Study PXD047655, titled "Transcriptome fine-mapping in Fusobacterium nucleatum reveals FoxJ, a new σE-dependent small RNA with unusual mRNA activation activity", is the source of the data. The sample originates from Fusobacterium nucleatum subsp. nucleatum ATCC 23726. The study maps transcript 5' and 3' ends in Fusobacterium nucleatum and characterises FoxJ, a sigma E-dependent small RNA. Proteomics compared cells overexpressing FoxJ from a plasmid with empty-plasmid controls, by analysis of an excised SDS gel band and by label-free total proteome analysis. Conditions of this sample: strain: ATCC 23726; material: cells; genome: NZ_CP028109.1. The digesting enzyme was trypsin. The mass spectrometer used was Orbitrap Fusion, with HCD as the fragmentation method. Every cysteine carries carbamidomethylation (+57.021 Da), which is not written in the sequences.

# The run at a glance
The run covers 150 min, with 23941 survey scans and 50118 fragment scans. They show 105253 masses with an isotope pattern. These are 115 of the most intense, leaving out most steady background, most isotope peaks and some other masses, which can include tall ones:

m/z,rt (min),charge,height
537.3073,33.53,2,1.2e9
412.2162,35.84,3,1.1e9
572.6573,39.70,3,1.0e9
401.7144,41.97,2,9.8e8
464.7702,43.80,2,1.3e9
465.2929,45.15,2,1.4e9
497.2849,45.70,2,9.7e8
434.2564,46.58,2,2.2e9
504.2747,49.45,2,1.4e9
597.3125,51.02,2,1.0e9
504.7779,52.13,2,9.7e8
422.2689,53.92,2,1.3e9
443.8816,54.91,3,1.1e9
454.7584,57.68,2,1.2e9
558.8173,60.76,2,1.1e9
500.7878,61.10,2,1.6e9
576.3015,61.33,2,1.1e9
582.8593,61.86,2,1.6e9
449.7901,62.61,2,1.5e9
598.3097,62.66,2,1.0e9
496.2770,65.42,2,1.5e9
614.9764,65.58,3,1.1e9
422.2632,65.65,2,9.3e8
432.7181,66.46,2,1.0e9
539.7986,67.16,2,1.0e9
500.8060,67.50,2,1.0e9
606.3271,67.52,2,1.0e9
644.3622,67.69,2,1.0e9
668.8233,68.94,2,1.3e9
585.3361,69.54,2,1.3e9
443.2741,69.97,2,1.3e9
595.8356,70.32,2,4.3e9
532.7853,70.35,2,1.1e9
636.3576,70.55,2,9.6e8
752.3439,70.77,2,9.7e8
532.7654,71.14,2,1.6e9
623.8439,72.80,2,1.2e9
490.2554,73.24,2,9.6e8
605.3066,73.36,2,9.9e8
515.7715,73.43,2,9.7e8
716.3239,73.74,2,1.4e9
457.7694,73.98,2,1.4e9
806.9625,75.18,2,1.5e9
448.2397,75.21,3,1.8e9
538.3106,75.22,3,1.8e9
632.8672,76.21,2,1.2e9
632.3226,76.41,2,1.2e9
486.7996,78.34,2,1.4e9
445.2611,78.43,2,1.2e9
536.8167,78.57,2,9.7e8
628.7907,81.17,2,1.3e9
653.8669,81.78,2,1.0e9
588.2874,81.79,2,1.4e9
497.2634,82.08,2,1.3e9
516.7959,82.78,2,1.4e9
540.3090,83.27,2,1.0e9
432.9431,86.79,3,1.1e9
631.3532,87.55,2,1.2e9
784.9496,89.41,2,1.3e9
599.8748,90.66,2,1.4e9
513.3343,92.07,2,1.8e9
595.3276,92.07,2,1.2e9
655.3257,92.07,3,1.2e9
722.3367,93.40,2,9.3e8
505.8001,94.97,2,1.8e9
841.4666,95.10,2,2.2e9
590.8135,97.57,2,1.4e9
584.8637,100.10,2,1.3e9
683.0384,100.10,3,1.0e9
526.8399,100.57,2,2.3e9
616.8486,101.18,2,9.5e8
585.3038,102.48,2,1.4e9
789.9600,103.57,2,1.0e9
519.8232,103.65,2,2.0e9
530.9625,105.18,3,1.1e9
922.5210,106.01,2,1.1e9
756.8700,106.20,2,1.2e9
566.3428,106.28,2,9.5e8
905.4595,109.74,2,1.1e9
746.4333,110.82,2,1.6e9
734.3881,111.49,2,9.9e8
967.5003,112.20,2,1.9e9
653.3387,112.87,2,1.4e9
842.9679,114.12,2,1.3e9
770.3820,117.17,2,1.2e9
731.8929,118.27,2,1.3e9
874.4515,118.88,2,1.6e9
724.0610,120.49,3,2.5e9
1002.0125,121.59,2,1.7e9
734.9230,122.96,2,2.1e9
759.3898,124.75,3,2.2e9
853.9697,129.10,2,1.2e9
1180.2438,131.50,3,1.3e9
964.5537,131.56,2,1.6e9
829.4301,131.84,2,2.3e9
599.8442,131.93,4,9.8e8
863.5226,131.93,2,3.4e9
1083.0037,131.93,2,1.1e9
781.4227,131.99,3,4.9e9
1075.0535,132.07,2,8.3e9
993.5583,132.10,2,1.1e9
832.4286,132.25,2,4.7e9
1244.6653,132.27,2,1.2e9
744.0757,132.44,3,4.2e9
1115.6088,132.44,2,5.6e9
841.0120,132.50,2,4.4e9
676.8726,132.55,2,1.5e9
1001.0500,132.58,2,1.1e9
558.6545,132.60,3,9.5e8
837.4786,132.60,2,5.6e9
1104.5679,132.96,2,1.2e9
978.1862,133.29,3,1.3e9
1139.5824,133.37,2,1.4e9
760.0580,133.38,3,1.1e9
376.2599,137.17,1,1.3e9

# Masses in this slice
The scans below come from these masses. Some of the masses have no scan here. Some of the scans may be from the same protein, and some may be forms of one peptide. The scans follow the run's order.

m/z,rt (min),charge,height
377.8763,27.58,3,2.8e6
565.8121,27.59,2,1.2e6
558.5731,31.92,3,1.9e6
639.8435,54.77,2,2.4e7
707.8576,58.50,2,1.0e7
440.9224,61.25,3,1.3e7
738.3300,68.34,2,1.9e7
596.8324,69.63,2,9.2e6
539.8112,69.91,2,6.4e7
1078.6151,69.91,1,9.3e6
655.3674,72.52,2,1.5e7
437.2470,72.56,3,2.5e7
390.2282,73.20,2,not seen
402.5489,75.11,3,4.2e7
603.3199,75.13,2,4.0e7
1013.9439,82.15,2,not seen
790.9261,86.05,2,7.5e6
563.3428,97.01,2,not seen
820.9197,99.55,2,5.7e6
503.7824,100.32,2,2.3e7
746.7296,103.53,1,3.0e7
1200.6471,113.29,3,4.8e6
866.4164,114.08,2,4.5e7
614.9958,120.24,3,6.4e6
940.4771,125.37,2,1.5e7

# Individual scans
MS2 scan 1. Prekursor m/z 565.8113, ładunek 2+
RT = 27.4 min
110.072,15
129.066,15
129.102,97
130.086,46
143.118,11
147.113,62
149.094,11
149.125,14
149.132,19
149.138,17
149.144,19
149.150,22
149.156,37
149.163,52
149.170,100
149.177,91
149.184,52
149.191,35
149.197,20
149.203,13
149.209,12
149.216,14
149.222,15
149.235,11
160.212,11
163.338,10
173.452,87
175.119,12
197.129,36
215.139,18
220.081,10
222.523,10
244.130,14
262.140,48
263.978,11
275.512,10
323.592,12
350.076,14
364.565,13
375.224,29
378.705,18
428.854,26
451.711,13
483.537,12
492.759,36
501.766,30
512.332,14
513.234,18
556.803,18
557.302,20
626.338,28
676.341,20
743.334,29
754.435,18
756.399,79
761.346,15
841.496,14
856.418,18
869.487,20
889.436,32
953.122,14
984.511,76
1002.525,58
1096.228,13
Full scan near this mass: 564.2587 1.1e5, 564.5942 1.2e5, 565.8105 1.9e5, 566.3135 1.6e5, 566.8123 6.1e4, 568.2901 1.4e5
ID: KINREDLDK (very high, 99%)
Explained peaks: 129.10 [y(1)-18], 130.09 [y(1)-17], 147.11 [y(1)], 244.13 [y(2)-18], 262.14 [y(2)], 375.22 [y(3)], 378.71 [b(6)^2+], 492.76 [b(8)^2+], 501.77 [y(8)^2+], 512.33 [b(4)], 556.80 [parent-18^2+], 557.30 [parent-17^2+], 756.40 [b(6)], 841.50 [a(7)], 869.49 [b(7)], 889.44 [y(7)], 984.51 [b(8)], 1002.53 [y(8)]

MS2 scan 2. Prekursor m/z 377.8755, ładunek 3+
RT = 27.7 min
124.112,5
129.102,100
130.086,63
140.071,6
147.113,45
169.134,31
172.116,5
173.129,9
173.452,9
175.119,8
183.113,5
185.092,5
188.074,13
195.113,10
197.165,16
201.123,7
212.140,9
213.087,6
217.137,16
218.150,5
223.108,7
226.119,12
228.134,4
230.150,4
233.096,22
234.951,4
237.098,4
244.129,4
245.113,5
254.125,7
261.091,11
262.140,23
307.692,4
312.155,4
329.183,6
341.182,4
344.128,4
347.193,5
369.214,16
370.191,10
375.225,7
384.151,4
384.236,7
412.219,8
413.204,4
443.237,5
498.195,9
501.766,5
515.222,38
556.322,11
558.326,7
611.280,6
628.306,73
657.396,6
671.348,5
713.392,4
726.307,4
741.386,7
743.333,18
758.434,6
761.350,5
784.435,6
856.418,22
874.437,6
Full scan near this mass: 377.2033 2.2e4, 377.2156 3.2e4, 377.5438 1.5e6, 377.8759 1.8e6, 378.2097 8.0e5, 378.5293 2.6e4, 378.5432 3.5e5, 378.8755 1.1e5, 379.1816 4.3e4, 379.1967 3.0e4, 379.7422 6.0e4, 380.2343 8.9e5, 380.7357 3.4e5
ID: no reliable match

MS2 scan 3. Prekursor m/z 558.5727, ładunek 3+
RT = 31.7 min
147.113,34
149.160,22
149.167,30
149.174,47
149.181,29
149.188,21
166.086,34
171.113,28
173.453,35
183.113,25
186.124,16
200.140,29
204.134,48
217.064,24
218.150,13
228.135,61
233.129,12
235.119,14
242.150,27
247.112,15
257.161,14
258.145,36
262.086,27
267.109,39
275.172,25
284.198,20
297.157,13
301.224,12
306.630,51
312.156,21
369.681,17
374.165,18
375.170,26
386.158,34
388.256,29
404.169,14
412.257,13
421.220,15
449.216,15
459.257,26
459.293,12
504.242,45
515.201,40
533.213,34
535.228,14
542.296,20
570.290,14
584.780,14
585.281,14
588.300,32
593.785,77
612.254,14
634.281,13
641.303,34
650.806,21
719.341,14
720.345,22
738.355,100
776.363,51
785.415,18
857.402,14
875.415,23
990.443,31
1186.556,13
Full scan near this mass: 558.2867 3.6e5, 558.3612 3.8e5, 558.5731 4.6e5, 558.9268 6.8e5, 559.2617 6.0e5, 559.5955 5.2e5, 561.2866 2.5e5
ID: not identified
A peptide near this m/z would explain some peaks: GAVM(+15.99)NPVDHPHGGGEGK [z=3] - 147.11 [y(1)], 204.13 [y(2)], 228.14 [b(3)], 375.17 [b(4)], 504.24 [y(6)], 641.30 [y(7)], 738.36 [y(8)], 875.42 [y(9)], 990.44 [y(10)], 1186.56 [y(12)]

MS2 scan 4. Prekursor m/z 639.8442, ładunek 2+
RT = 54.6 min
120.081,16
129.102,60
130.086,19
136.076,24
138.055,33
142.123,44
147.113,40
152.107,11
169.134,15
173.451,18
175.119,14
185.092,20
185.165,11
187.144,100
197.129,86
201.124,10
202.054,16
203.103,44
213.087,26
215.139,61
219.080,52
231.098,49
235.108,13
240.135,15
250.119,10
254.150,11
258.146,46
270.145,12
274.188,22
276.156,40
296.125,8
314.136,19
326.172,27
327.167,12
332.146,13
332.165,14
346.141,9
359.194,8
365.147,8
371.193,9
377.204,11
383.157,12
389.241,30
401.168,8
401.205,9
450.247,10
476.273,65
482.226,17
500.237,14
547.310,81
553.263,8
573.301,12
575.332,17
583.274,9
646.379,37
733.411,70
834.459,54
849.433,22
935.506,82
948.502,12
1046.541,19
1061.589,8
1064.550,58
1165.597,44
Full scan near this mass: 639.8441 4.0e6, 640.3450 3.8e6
ID: ITETTSVASIEK (very high, 99%)
Explained peaks: 129.10 [y(1)-18], 130.09 [y(1)-17], 147.11 [y(1)], 185.09 [int(TT-18)], 187.14 [a(2)], 197.13 [b(2)-18], 201.12 [int(SI)], 203.10 [int(TT)], 213.09 [int(TE-18)], 215.14 [b(2)], 231.10 [int(TE)], 258.15 [y(2)-18], 276.16 [y(2)], 314.14 [int(TET-18)], 326.17 [b(3)-18], 332.15 [int(TET)], 359.19 [int(TSVA)], 389.24 [y(3)], 401.21 [int(ASIE)], 476.27 [y(4)], 547.31 [y(5)], 646.38 [y(6)], 733.41 [y(7)], 834.46 [y(8)], 935.51 [y(9)], 1046.54 [y(10)-18], 1064.55 [y(10)], 1165.60 [y(11)]

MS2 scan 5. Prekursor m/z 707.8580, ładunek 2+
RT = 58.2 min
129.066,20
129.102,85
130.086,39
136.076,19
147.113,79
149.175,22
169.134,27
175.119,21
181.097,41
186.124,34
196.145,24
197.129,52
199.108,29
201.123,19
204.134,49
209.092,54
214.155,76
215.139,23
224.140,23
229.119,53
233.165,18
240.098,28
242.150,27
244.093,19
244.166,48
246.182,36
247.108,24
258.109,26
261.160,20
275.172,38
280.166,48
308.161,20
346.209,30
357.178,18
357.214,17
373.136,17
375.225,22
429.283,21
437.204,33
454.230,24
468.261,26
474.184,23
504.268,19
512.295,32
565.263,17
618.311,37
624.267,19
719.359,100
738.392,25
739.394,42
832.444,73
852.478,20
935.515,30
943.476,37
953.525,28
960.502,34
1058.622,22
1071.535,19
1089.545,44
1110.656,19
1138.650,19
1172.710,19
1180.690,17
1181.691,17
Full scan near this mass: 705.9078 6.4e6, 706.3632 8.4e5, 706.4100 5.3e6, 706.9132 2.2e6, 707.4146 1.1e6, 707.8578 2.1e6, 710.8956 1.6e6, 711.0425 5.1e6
ID: EPVEQLTNEEVK (very high, 99%)
Explained peaks: 129.10 [y(1)-18], 130.09 [y(1)-17], 147.11 [y(1)], 199.11 [a(2)], 209.09 [b(2)-18], 246.18 [y(2)], 308.16 [b(3)-18], 357.18 [int(VEQ)], 357.21 [y(3)-18], 373.14 [int(NEE)], 375.23 [y(3)], 437.20 [b(4)-18], 454.23 [int(PVEQ)], 474.18 [int(TNEE)], 504.27 [y(4)], 565.26 [b(5)-18], 618.31 [y(5)], 719.36 [y(6)], 832.44 [y(7)], 943.48 [y(8)-17], 960.50 [y(8)], 1071.54 [y(9)-18], 1089.55 [y(9)]

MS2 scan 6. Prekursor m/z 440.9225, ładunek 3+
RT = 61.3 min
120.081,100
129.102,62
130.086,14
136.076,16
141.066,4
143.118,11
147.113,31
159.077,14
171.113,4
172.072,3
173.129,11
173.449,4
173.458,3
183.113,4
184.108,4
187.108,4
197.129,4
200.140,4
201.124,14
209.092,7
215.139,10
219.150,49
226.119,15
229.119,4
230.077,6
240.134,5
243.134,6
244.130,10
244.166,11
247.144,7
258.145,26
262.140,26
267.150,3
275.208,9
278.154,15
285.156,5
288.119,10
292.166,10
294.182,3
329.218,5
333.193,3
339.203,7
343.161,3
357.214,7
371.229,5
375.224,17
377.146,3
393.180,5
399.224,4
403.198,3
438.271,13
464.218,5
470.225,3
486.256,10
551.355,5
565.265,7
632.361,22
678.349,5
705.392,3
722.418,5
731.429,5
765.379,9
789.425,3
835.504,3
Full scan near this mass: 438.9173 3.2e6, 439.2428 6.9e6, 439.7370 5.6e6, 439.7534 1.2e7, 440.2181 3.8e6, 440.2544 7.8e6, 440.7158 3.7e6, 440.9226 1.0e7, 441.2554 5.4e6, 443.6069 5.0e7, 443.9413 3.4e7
ID: DKLELGNIYKK (low, 50%) or DKLEIGNIYKK (low, 50%)
Leucine and isoleucine cannot be told apart here.
Explained peaks (first sequence): 129.10 [y(1)-18], 130.09 [y(1)-17], 136.08 [imm Y], 147.11 [y(1)], 226.12 [b(2)-18], 244.13 [b(2)], 275.21 [y(2)], 285.16 [int(LGN)], 329.22 [a(3)], 339.20 [b(3)-18], 357.21 [b(3)], 371.23 [int(KLE)], 438.27 [y(3)], 486.26 [b(4)], 551.36 [y(4)], 705.39 [y(6)-17], 722.42 [y(6)], 835.50 [y(7)]

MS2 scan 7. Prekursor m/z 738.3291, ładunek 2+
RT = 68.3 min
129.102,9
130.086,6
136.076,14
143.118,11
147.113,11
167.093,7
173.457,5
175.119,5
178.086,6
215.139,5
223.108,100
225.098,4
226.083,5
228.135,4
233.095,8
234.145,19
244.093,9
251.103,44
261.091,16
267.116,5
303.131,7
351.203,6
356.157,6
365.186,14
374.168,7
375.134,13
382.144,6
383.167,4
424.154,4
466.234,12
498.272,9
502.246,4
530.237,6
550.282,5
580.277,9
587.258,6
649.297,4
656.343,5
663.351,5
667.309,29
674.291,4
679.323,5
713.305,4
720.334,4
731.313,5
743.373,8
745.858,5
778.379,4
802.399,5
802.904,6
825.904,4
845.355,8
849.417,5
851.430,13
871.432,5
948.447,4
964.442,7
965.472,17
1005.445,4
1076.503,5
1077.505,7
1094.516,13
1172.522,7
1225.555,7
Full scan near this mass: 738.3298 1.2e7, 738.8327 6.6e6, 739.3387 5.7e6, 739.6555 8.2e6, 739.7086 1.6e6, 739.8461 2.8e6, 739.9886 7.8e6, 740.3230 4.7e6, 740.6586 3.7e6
ID: SYMENLASNTMSK (very high, 99%)
Explained peaks: 129.10 [y(1)-18], 130.09 [y(1)-17], 136.08 [imm Y], 147.11 [y(1)], 223.11 [a(2)], 226.08 [int(EN-18)], 228.14 [int(NL)], 233.10 [b(2)-18], 234.15 [y(2)], 244.09 [int(EN)], 251.10 [b(2)], 261.09 [int(ME)], 303.13 [int(SNT)], 365.19 [y(3)], 374.17 [int(ASNT)], 375.13 [int(MEN)], 382.14 [b(3)], 424.15 [int(YME)], 466.23 [y(4)], 580.28 [y(5)], 649.30 [y(6)-18], 667.31 [y(6)], 720.33 [y(7)-18], 851.43 [y(8)], 948.45 [y(9)-17], 965.47 [y(9)], 1076.50 [y(10)-18], 1094.52 [y(10)], 1225.56 [y(11)]

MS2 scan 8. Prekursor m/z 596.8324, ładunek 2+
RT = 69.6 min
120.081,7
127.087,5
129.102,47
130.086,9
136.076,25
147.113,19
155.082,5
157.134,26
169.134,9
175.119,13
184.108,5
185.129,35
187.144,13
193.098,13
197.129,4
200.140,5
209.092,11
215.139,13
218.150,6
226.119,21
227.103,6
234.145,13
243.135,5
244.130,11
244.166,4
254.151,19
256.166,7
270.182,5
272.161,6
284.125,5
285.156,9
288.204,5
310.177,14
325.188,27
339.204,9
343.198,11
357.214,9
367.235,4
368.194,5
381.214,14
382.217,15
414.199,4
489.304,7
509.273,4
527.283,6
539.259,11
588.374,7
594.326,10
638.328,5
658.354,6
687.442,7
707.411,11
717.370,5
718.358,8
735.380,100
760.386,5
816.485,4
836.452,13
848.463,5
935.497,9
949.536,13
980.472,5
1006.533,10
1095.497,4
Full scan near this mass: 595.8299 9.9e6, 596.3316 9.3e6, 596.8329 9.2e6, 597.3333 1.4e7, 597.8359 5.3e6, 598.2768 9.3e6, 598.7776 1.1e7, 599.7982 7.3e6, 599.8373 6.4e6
ID: DKLELGNIYK (low, 50%) or DKLEIGNIYK (low, 50%)
Leucine and isoleucine cannot be told apart here.
Explained peaks (first sequence): 129.10 [y(1)-18], 130.09 [y(1)-17], 136.08 [imm Y], 147.11 [y(1)], 226.12 [b(2)-18], 227.10 [b(2)-17], 244.13 [b(2)], 285.16 [int(LGN)], 310.18 [y(2)], 339.20 [b(3)-18], 357.21 [b(3)], 414.20 [int(ELGN)], 594.33 [y(5)], 707.41 [y(6)], 836.45 [y(7)], 949.54 [y(8)]
Another precursor seems to contribute: ALASIPVGGSYR [z=2] - 175.12 [y(1)], 185.13 [b(2)], 256.17 [b(3)], 343.20 [b(4)], 539.26 [y(5)], 638.33 [y(6)], 735.38 [y(7)], 848.46 [y(8)], 935.50 [y(9)], 1006.53 [y(10)]

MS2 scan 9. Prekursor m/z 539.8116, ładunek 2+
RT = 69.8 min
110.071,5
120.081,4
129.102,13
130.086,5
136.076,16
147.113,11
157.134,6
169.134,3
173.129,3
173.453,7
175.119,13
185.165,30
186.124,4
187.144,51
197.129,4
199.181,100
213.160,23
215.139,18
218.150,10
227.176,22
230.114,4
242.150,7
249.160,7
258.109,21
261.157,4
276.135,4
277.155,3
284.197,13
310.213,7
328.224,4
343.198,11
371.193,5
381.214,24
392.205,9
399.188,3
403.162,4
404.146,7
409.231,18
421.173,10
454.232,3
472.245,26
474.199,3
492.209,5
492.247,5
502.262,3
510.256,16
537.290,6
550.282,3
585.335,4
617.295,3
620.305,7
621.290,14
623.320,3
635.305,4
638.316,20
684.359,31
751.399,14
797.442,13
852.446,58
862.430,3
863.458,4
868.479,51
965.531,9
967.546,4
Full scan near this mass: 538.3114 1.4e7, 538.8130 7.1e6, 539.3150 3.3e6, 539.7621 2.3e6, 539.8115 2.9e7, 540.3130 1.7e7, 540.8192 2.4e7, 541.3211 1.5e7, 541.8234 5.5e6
ID: IITIQEYAK (very high, 99%)
Explained peaks: 129.10 [y(1)-18], 130.09 [y(1)-17], 136.08 [imm Y], 147.11 [y(1)], 187.14 [int(IT-28)], 197.13 [int(IT-18)], 199.18 [a(2)], 215.14 [int(IT)], 218.15 [y(2)], 227.18 [b(2)], 230.11 [int(QE-28)], 242.15 [int(IQ)], 258.11 [int(QE)], 310.21 [b(3)-18], 328.22 [b(3)], 343.20 [int(TIQ)], 371.19 [int(IQE)], 381.21 [y(3)], 403.16 [int(QEY-18)], 421.17 [int(QEY)], 492.21 [int(QEYA)], 492.25 [y(4)-18], 510.26 [y(4)], 620.31 [y(5)-18], 621.29 [y(5)-17], 638.32 [y(5)], 751.40 [y(6)], 852.45 [y(7)], 965.53 [y(8)]

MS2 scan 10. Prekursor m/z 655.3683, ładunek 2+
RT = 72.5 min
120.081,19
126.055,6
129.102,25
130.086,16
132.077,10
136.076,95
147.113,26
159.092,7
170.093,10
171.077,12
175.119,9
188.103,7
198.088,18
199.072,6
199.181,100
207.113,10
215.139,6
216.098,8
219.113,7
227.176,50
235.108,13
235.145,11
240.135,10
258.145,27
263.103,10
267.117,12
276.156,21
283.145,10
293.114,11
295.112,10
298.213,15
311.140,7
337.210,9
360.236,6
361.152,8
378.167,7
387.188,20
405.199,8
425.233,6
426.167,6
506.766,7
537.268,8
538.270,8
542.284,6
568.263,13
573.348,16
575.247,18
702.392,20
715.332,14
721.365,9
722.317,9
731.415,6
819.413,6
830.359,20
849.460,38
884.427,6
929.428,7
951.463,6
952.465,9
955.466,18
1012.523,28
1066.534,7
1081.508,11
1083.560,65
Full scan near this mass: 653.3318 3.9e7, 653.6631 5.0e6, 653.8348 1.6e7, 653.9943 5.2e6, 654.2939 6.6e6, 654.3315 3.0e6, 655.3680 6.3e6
ID: IIAYFENVGRK (very high, 99%)
Explained peaks: 120.08 [imm F], 129.10 [y(1)-18], 130.09 [y(1)-17], 136.08 [imm Y], 147.11 [y(1)], 199.18 [a(2)], 207.11 [int(AY-28)], 227.18 [b(2)], 235.11 [int(AY)], 283.15 [int(YF-28)], 298.21 [b(3)], 311.14 [int(YF)], 360.24 [y(3)], 425.23 [y(7)^2+], 506.77 [y(8)^2+], 542.28 [y(9)^2+], 573.35 [y(5)], 702.39 [y(6)], 849.46 [y(7)], 1012.52 [y(8)], 1066.53 [y(9)-17], 1083.56 [y(9)]

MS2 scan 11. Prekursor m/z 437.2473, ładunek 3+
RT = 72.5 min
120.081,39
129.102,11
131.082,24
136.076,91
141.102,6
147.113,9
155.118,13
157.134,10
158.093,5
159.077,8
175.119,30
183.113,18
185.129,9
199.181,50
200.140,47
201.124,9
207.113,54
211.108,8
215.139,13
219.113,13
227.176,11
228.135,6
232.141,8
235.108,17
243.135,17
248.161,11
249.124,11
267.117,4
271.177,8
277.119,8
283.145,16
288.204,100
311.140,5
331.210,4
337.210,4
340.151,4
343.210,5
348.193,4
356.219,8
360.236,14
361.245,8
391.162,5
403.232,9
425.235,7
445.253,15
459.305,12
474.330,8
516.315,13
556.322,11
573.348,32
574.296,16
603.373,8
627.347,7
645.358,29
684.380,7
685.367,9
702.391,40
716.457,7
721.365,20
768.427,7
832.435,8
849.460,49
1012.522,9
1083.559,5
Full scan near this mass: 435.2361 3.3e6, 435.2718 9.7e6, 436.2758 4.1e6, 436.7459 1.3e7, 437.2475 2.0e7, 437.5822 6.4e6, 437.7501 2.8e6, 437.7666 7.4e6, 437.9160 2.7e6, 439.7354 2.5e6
The same neutral mass as scan 10, at another charge and at about the same time. Recurring here: scan 10's y(1), y(3), y(5), y(6), y(7), y(7)^2+, y(8) and y(9).
ID: IIAYFENVGRK (very high, 99%)
Explained peaks: 120.08 [imm F], 129.10 [y(1)-18], 136.08 [imm Y], 147.11 [y(1)], 199.18 [a(2)], 227.18 [b(2)], 343.21 [y(3)-17], 348.19 [int(IAY)], 360.24 [y(3)], 391.16 [int(FEN)], 425.24 [y(7)^2+], 459.31 [y(4)], 556.32 [y(5)-17], 573.35 [y(5)], 684.38 [y(6)-18], 685.37 [y(6)-17], 702.39 [y(6)], 832.44 [y(7)-17], 849.46 [y(7)], 1012.52 [y(8)], 1083.56 [y(9)]
Another precursor seems to contribute: SALEILTK [z=2] - 159.08 [b(2)], 248.16 [y(2)], 361.25 [y(3)], 474.33 [y(4)], 603.37 [y(5)], 716.46 [y(6)]

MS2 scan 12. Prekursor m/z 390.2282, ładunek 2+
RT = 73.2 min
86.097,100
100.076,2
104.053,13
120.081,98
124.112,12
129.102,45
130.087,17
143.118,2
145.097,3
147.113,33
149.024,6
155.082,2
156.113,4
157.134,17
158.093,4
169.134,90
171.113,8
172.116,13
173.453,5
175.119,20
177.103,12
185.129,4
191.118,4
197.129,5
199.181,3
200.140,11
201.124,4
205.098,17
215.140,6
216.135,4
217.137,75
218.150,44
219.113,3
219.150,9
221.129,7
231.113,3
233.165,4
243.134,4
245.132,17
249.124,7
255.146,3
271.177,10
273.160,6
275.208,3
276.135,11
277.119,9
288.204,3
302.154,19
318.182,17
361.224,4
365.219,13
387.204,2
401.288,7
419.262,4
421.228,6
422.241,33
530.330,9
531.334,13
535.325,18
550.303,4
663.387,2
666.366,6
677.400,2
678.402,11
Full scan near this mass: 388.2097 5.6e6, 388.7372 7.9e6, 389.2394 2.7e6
ID: IMIGFAK (very high, 99%)
Explained peaks: 86.10 [imm L/I], 104.05 [imm M], 120.08 [imm F], 129.10 [y(1)-18], 130.09 [y(1)-17], 143.12 [int(IG-28)], 147.11 [y(1)], 171.11 [int(IG)], 177.10 [int(GF-28)], 191.12 [int(FA-28)], 200.14 [y(2)-18], 201.12 [y(2)-17], 205.10 [int(GF)], 217.14 [a(2)], 218.15 [y(2)], 219.11 [int(FA)], 245.13 [b(2)], 276.14 [int(GFA)], 302.15 [int(MIG)], 318.18 [int(IGF)], 365.22 [y(3)], 422.24 [y(4)], 535.33 [y(5)], 666.37 [y(6)]

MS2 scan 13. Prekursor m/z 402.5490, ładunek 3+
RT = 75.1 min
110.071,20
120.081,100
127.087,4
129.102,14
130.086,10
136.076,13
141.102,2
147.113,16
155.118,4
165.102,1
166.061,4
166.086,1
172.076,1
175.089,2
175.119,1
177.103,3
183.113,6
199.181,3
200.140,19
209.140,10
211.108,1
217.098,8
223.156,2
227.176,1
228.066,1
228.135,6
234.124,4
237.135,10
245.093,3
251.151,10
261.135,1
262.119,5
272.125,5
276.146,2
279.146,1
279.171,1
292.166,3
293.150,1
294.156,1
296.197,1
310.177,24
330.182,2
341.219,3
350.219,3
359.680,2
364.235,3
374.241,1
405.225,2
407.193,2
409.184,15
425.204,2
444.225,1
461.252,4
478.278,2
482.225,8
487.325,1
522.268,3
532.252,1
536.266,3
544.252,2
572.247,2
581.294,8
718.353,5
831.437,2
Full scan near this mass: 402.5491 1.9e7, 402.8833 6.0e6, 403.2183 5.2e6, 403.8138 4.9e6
ID: FNIIHVGDYK (very high, 99%)
Explained peaks: 110.07 [imm H], 120.08 [imm F], 129.10 [y(1)-18], 130.09 [y(1)-17], 136.08 [imm Y], 147.11 [y(1)], 199.18 [int(II-28)], 200.14 [int(NI-28)], 209.14 [int(HV-28)], 223.16 [int(IH-28)], 227.18 [int(II)], 228.14 [int(NI)], 234.12 [a(2)], 237.14 [int(HV)], 245.09 [b(2)-17], 251.15 [int(IH)], 262.12 [b(2)], 272.13 [int(VGD)], 292.17 [y(2)-18], 293.15 [y(2)-17], 294.16 [int(HVG)], 310.18 [y(2)], 341.22 [int(NII)], 350.22 [int(IHV)], 359.68 [y(6)^2+], 364.24 [int(IIH)], 407.19 [y(3)-18], 409.18 [int(HVGD)], 425.20 [y(3)], 478.28 [int(NIIH)], 482.23 [y(4)], 581.29 [y(5)], 718.35 [y(6)], 831.44 [y(7)]

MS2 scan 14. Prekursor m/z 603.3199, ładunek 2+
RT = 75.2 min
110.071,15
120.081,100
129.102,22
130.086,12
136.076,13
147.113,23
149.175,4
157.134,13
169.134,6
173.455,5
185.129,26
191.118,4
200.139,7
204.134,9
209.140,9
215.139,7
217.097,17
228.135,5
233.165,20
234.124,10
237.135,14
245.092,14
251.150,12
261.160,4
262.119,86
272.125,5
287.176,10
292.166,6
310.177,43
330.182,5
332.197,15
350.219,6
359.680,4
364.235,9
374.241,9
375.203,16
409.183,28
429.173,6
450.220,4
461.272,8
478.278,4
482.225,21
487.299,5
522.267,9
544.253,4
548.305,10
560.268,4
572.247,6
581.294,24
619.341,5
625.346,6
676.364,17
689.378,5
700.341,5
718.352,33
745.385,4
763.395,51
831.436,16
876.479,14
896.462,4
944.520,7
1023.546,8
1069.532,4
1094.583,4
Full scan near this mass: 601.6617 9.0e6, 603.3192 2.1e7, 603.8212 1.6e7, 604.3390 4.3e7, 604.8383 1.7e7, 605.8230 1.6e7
The same neutral mass as scan 13, in a different charge state and at about the same time. Recurring here: that scan's b(2), y(1), y(2), y(4), y(5), y(6), y(6)^2+ and y(7).
ID: FNIIHVGDYK (very high, 99%)
Explained peaks: 110.07 [imm H], 120.08 [imm F], 129.10 [y(1)-18], 130.09 [y(1)-17], 136.08 [imm Y], 147.11 [y(1)], 200.14 [int(NI-28)], 209.14 [int(HV-28)], 228.14 [int(NI)], 234.12 [a(2)], 237.14 [int(HV)], 245.09 [b(2)-17], 251.15 [int(IH)], 262.12 [b(2)], 272.13 [int(VGD)], 292.17 [y(2)-18], 310.18 [y(2)], 350.22 [int(IHV)], 359.68 [y(6)^2+], 364.24 [int(IIH)], 375.20 [b(3)], 409.18 [int(HVGD)], 478.28 [int(NIIH)], 482.23 [y(4)], 581.29 [y(5)], 625.35 [b(5)], 700.34 [y(6)-18], 718.35 [y(6)], 831.44 [y(7)], 896.46 [b(8)], 944.52 [y(8)]

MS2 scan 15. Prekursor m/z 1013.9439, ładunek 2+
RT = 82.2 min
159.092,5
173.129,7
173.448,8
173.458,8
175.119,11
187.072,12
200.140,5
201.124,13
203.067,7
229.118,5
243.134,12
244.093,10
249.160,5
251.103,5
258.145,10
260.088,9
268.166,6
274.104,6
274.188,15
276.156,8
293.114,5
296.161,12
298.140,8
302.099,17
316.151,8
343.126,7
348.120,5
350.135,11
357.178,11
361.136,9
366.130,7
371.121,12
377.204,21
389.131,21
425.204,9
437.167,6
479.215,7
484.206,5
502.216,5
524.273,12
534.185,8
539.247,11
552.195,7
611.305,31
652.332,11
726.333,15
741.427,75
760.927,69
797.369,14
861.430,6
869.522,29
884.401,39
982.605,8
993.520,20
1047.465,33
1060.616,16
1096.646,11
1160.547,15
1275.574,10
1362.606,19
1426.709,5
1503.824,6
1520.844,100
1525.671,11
ID: ISDGEYSDLYSADSFTEK (very high, 99%)
Explained peaks: 173.13 [a(2)], 201.12 [b(2)], 258.15 [y(2)-18], 260.09 [int(SDG)], 274.10 [int(SAD)], 276.16 [y(2)], 298.14 [b(3)-18], 302.10 [int(DGE)], 316.15 [b(3)], 348.12 [int(YSD-18)], 350.14 [int(GEY)], 361.14 [int(SADS)], 366.13 [int(YSD)], 377.20 [y(3)], 389.13 [int(SDGE)], 437.17 [int(GEYS)], 479.22 [int(YSDL)], 484.21 [b(5)-18], 502.22 [b(5)], 524.27 [y(4)], 611.31 [y(5)], 726.33 [y(6)], 797.37 [y(7)], 884.40 [y(8)], 1047.47 [y(9)], 1160.55 [y(10)], 1275.57 [y(11)], 1362.61 [y(12)], 1525.67 [y(13)]

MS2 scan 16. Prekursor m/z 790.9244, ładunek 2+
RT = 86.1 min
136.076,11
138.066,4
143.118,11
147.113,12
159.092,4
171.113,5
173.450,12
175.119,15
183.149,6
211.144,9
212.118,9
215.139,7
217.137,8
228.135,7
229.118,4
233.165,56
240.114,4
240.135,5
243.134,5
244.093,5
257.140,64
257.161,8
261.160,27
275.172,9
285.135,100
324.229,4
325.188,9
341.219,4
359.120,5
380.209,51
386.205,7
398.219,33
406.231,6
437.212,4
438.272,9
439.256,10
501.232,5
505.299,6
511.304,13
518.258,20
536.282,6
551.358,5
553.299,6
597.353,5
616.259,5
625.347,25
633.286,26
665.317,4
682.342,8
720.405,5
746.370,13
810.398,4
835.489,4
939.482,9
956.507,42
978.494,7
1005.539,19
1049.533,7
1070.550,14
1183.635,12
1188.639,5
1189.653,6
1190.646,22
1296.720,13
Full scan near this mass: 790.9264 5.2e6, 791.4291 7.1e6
ID: HFILNPLIDNEQK (very high, 99%)
Explained peaks: 147.11 [y(1)], 183.15 [int(PL-28)], 211.14 [int(PL)], 228.14 [int(LN)], 229.12 [int(ID)], 233.17 [int(FI-28)], 244.09 [int(NE)], 257.14 [a(2)], 257.16 [y(2)-18], 261.16 [int(FI)], 275.17 [y(2)], 285.14 [b(2)], 324.23 [int(PLI)], 325.19 [int(LNP)], 341.22 [int(ILN)], 359.12 [int(DNE)], 380.21 [b(3)-18], 386.21 [y(3)-18], 398.22 [b(3)], 438.27 [int(ILNP)], 439.26 [int(PLID)], 501.23 [y(4)-17], 511.30 [b(4)], 518.26 [y(4)], 553.30 [int(PLIDN)], 597.35 [a(5)], 616.26 [y(5)-17], 625.35 [b(5)], 633.29 [y(5)], 682.34 [int(PLIDNE)], 746.37 [y(6)], 835.49 [b(7)], 939.48 [y(8)-17], 956.51 [y(8)], 1070.55 [y(9)], 1183.64 [y(10)], 1296.72 [y(11)]

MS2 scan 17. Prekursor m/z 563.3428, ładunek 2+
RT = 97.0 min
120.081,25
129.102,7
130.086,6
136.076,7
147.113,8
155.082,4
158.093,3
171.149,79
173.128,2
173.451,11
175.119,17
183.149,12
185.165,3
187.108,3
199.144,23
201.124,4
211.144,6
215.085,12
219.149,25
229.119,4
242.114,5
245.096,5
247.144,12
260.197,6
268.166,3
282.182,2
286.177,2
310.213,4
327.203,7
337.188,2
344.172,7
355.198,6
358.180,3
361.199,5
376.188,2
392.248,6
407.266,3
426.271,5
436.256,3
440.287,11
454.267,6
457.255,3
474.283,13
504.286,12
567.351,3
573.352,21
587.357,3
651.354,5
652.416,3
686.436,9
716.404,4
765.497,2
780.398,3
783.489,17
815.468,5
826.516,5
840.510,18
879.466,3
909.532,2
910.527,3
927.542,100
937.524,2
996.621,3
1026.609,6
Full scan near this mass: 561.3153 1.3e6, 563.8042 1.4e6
ID: VVSGPIVLWR (very high, 99%)
Explained peaks: 155.08 [int(GP)], 158.09 [y(1)-17], 171.15 [a(2)], 175.12 [y(1)], 183.15 [int(PI-28)], 187.11 [int(VS)], 199.14 [b(2)], 211.14 [int(PI)], 242.11 [int(SGP)], 268.17 [b(3)-18], 286.18 [b(3)], 310.21 [int(PIV)], 344.17 [y(2)-17], 355.20 [int(SGPI)], 361.20 [y(2)], 392.25 [y(6)^2+], 457.26 [y(3)-17], 474.28 [y(3)], 573.35 [y(4)], 686.44 [y(5)], 783.49 [y(6)], 840.51 [y(7)], 909.53 [y(8)-18], 927.54 [y(8)], 1026.61 [y(9)]

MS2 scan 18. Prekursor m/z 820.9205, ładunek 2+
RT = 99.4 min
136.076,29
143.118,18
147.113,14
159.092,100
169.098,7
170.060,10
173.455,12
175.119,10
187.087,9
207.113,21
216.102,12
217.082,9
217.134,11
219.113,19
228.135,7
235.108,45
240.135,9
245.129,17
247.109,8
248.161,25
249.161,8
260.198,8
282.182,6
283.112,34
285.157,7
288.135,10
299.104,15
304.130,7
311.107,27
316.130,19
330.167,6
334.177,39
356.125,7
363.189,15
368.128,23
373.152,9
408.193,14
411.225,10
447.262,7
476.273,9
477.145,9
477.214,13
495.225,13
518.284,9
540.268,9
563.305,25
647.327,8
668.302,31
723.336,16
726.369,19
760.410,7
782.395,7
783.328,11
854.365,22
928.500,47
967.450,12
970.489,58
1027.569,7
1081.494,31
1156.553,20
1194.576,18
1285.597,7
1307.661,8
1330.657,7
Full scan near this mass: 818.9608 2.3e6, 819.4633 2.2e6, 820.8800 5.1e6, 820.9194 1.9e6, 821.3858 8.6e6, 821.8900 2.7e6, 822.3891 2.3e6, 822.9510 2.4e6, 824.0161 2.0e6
ID: AYVLINLADSYNER (very high, 99%)
Explained peaks: 136.08 [imm Y], 175.12 [y(1)], 207.11 [a(2)], 235.11 [b(2)], 334.18 [b(3)], 447.26 [b(4)], 668.30 [y(5)], 783.33 [y(6)], 854.37 [y(7)], 967.45 [y(8)], 1081.49 [y(9)], 1194.58 [y(10)], 1307.66 [y(11)]
Another precursor seems to contribute: M(+15.99)YGMDVPALEEELK [z=2] - 147.11 [y(1)], 260.20 [y(2)], 311.11 [b(2)], 368.13 [b(3)], 518.28 [y(4)], 647.33 [y(5)], 760.41 [y(6)], 928.50 [y(8)], 1027.57 [y(9)], 1330.66 [y(12)]

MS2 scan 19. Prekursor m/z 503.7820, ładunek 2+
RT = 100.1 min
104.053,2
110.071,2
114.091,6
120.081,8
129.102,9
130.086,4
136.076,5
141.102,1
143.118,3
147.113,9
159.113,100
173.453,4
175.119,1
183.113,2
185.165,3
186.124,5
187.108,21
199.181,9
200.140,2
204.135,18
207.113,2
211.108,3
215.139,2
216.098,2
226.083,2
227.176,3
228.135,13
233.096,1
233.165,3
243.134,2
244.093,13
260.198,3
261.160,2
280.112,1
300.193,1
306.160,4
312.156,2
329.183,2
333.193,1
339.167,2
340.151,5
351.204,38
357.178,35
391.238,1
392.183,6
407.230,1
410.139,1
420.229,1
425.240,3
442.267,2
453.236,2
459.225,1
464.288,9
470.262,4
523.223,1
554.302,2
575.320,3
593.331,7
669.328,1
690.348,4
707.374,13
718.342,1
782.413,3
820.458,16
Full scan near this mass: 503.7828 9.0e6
ID: SVLNEIFGK (very high, 99%)
Explained peaks: 120.08 [imm F], 129.10 [y(1)-18], 130.09 [y(1)-17], 147.11 [y(1)], 159.11 [a(2)], 186.12 [y(2)-18], 187.11 [b(2)], 200.14 [int(LN-28)], 204.14 [y(2)], 215.14 [int(EI-28)], 216.10 [int(NE-28)], 226.08 [int(NE-18)], 228.14 [int(LN)], 233.17 [int(IF-28)], 243.13 [int(EI)], 244.09 [int(NE)], 261.16 [int(IF)], 300.19 [b(3)], 333.19 [y(3)-18], 339.17 [int(LNE-18)], 351.20 [y(3)], 357.18 [int(LNE)], 464.29 [y(4)], 470.26 [int(LNEI)], 575.32 [y(5)-18], 593.33 [y(5)], 690.35 [y(6)-17], 707.37 [y(6)], 820.46 [y(7)]

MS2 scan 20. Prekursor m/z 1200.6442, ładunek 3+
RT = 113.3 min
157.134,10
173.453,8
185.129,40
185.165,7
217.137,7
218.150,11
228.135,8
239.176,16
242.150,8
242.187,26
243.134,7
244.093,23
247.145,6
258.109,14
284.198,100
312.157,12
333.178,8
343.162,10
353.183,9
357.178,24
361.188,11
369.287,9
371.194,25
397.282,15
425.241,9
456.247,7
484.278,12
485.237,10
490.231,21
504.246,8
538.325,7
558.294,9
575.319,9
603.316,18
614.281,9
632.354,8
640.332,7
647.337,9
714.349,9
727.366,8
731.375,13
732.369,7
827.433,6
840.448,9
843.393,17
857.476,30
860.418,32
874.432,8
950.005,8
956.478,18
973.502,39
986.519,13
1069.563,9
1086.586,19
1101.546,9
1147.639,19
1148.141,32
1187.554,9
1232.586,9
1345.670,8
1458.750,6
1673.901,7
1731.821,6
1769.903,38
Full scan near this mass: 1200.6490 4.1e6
ID: no peptide assigned

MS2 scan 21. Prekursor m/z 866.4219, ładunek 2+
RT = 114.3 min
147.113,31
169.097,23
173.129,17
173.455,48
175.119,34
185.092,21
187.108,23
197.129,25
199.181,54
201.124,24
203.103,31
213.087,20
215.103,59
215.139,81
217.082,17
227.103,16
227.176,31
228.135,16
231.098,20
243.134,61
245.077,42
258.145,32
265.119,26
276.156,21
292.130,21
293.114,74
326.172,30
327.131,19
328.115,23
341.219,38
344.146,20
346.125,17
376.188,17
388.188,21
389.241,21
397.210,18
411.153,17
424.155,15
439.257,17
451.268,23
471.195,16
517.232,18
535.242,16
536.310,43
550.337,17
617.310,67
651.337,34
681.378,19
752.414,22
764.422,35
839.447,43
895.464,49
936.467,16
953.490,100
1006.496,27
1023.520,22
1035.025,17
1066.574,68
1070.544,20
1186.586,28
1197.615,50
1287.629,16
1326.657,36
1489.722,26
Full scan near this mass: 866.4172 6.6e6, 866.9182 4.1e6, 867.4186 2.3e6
ID: EIYEMLNSAMVLYR (high, 90%)
Explained peaks: 175.12 [y(1)], 215.14 [a(2)], 243.13 [b(2)], 388.19 [b(3)-18], 424.16 [int(YEM)], 451.27 [y(3)], 517.23 [b(4)-18], 535.24 [b(4)], 550.34 [y(4)], 681.38 [y(5)], 752.41 [y(6)], 839.45 [y(7)], 936.47 [y(8)-17], 953.49 [y(8)], 1066.57 [y(9)], 1197.62 [y(10)], 1326.66 [y(11)], 1489.72 [y(12)]

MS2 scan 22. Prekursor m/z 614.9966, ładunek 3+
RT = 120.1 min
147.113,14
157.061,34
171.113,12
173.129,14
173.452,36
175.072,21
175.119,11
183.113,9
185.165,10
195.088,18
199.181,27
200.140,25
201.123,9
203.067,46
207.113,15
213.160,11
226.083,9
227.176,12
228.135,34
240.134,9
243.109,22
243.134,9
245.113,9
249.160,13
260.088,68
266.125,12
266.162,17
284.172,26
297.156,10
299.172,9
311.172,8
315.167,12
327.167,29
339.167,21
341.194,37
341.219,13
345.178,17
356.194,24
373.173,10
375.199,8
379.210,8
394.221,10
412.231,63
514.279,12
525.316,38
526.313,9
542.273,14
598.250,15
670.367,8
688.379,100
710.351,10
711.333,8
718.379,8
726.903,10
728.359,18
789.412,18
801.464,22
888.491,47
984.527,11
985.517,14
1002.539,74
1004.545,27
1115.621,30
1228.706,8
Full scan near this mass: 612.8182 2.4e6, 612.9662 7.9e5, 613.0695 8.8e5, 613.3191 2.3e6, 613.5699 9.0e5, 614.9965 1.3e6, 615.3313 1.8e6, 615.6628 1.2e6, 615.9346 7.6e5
ID: SDGLQNLINSIYIAGHK (very high, 99%)
Explained peaks: 147.11 [y(1)], 171.11 [int(GL)], 173.13 [int(SI-28)], 175.07 [a(2)], 183.11 [int(SI-18)], 195.09 [int(GH)], 199.18 [int(LI-28)], 200.14 [int(NL-28)], 201.12 [int(SI)], 203.07 [b(2)], 227.18 [int(LI)], 228.14 [int(NL)], 243.11 [int(QN)], 260.09 [b(3)], 266.13 [int(AGH)], 266.16 [y(2)-18], 284.17 [y(2)], 297.16 [int(INS-18)], 299.17 [int(GLQ)], 315.17 [int(INS)], 341.19 [y(3)], 341.22 [int(NLI)], 345.18 [a(4)], 356.19 [int(LQN)], 373.17 [b(4)], 379.21 [int(IAGH)], 394.22 [y(4)-18], 412.23 [y(4)], 525.32 [y(5)], 598.25 [b(6)-17], 688.38 [y(6)], 710.35 [b(7)-18], 711.33 [b(7)-17], 726.90 [y(13)-18^2+], 728.36 [b(7)], 801.46 [y(7)], 888.49 [y(8)], 984.53 [y(9)-18], 985.52 [y(9)-17], 1002.54 [y(9)], 1115.62 [y(10)], 1228.71 [y(11)]

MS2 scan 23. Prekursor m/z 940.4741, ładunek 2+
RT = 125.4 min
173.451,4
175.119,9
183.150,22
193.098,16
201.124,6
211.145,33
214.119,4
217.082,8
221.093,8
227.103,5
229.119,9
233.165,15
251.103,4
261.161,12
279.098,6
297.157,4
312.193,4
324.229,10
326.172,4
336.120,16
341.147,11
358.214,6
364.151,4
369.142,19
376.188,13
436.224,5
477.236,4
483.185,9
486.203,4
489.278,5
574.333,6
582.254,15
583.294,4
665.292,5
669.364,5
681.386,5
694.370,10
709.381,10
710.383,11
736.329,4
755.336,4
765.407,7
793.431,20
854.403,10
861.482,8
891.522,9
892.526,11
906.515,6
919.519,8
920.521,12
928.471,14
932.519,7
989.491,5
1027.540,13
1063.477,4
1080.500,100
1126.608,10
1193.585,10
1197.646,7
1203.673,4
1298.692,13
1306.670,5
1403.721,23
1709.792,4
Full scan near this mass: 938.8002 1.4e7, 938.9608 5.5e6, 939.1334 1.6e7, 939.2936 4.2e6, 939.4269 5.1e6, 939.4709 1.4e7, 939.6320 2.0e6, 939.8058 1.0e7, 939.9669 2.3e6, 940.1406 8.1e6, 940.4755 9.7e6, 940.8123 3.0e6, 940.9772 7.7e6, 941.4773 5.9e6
ID: LFDTPLIPEVCICFR (very high, 99%)
Explained peaks: 175.12 [y(1)], 233.17 [a(2)], 261.16 [b(2)], 312.19 [int(TPL)], 324.23 [int(PLI)], 326.17 [int(PEV)], 364.15 [int(FDT)], 376.19 [b(3)], 477.24 [b(4)], 486.20 [int(PEVC)], 669.36 [b(6)-18], 755.34 [y(5)], 854.40 [y(6)], 1063.48 [y(8)-17], 1080.50 [y(8)], 1193.59 [y(9)], 1306.67 [y(10)], 1403.72 [y(11)]

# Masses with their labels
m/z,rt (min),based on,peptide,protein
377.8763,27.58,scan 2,unassigned,-
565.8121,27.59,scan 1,KINREDLDK,sppA
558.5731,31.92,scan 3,unassigned,-
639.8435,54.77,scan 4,ITETTSVASIEK,Uncharacterized protein (D5RA57)
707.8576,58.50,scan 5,EPVEQLTNEEVK,Uncharacterized protein (D5RA57)
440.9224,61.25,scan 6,DKLELGNIYKK (I or L uncertain),sppA
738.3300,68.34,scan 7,SYMENLASNTMSK,sppA
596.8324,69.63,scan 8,DKLELGNIYK (I or L uncertain),sppA
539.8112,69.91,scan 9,IITIQEYAK,sppA
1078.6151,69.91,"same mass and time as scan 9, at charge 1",IITIQEYAK,sppA
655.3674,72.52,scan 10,IIAYFENVGRK,sppA
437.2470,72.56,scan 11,IIAYFENVGRK,sppA
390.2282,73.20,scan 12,IMIGFAK,MBOAT family protein (D5RFF3)
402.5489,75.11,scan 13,FNIIHVGDYK,sppA
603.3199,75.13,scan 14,FNIIHVGDYK,sppA
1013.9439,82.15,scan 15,ISDGEYSDLYSADSFTEK,sppA
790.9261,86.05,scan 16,HFILNPLIDNEQK,atpH
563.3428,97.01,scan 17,VVSGPIVLWR,MBOAT family protein (D5RFF3)
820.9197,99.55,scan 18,AYVLINLADSYNER,sppA
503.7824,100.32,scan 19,SVLNEIFGK,atpH
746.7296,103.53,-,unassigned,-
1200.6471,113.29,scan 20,unassigned,-
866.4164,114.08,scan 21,EIYEMLNSAMVLYR,atpH
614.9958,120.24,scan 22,SDGLQNLINSIYIAGHK,ansB
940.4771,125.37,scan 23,LFDTPLIPEVCICFR,ansB

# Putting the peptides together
- Scans 1, 6, 7, 8, 9, 10, 11, 13, 14, 15 and 18: 9 peptides of Signal peptide peptidase SppA, 67K type (sppA, D5REW1). These scans cover residues 66-79, 143-153, 197-219, 245-253, 293-301, 446-463 and 543-553 of its 589 residues.
- Scans 4 and 5: 2 peptides of Uncharacterized protein (HMPREF0397_0092, D5RA57). These scans cover residues 118-129 and 234-245 of its 261 residues.
- Scans 12 and 17: 2 peptides of MBOAT family protein (HMPREF0397_1938, D5RFF3). These scans cover residues 162-171 and 194-200 of its 459 residues.
- Scans 16, 19 and 21: 3 peptides of ATP synthase subunit delta (atpH, Q8RGD9). These scans cover residues 26-39, 46-58 and 60-68 of its 174 residues.
- Scans 22 and 23: 2 peptides of asparaginase (ansB, D5RBI8). These scans cover residues 119-150 of its 336 residues.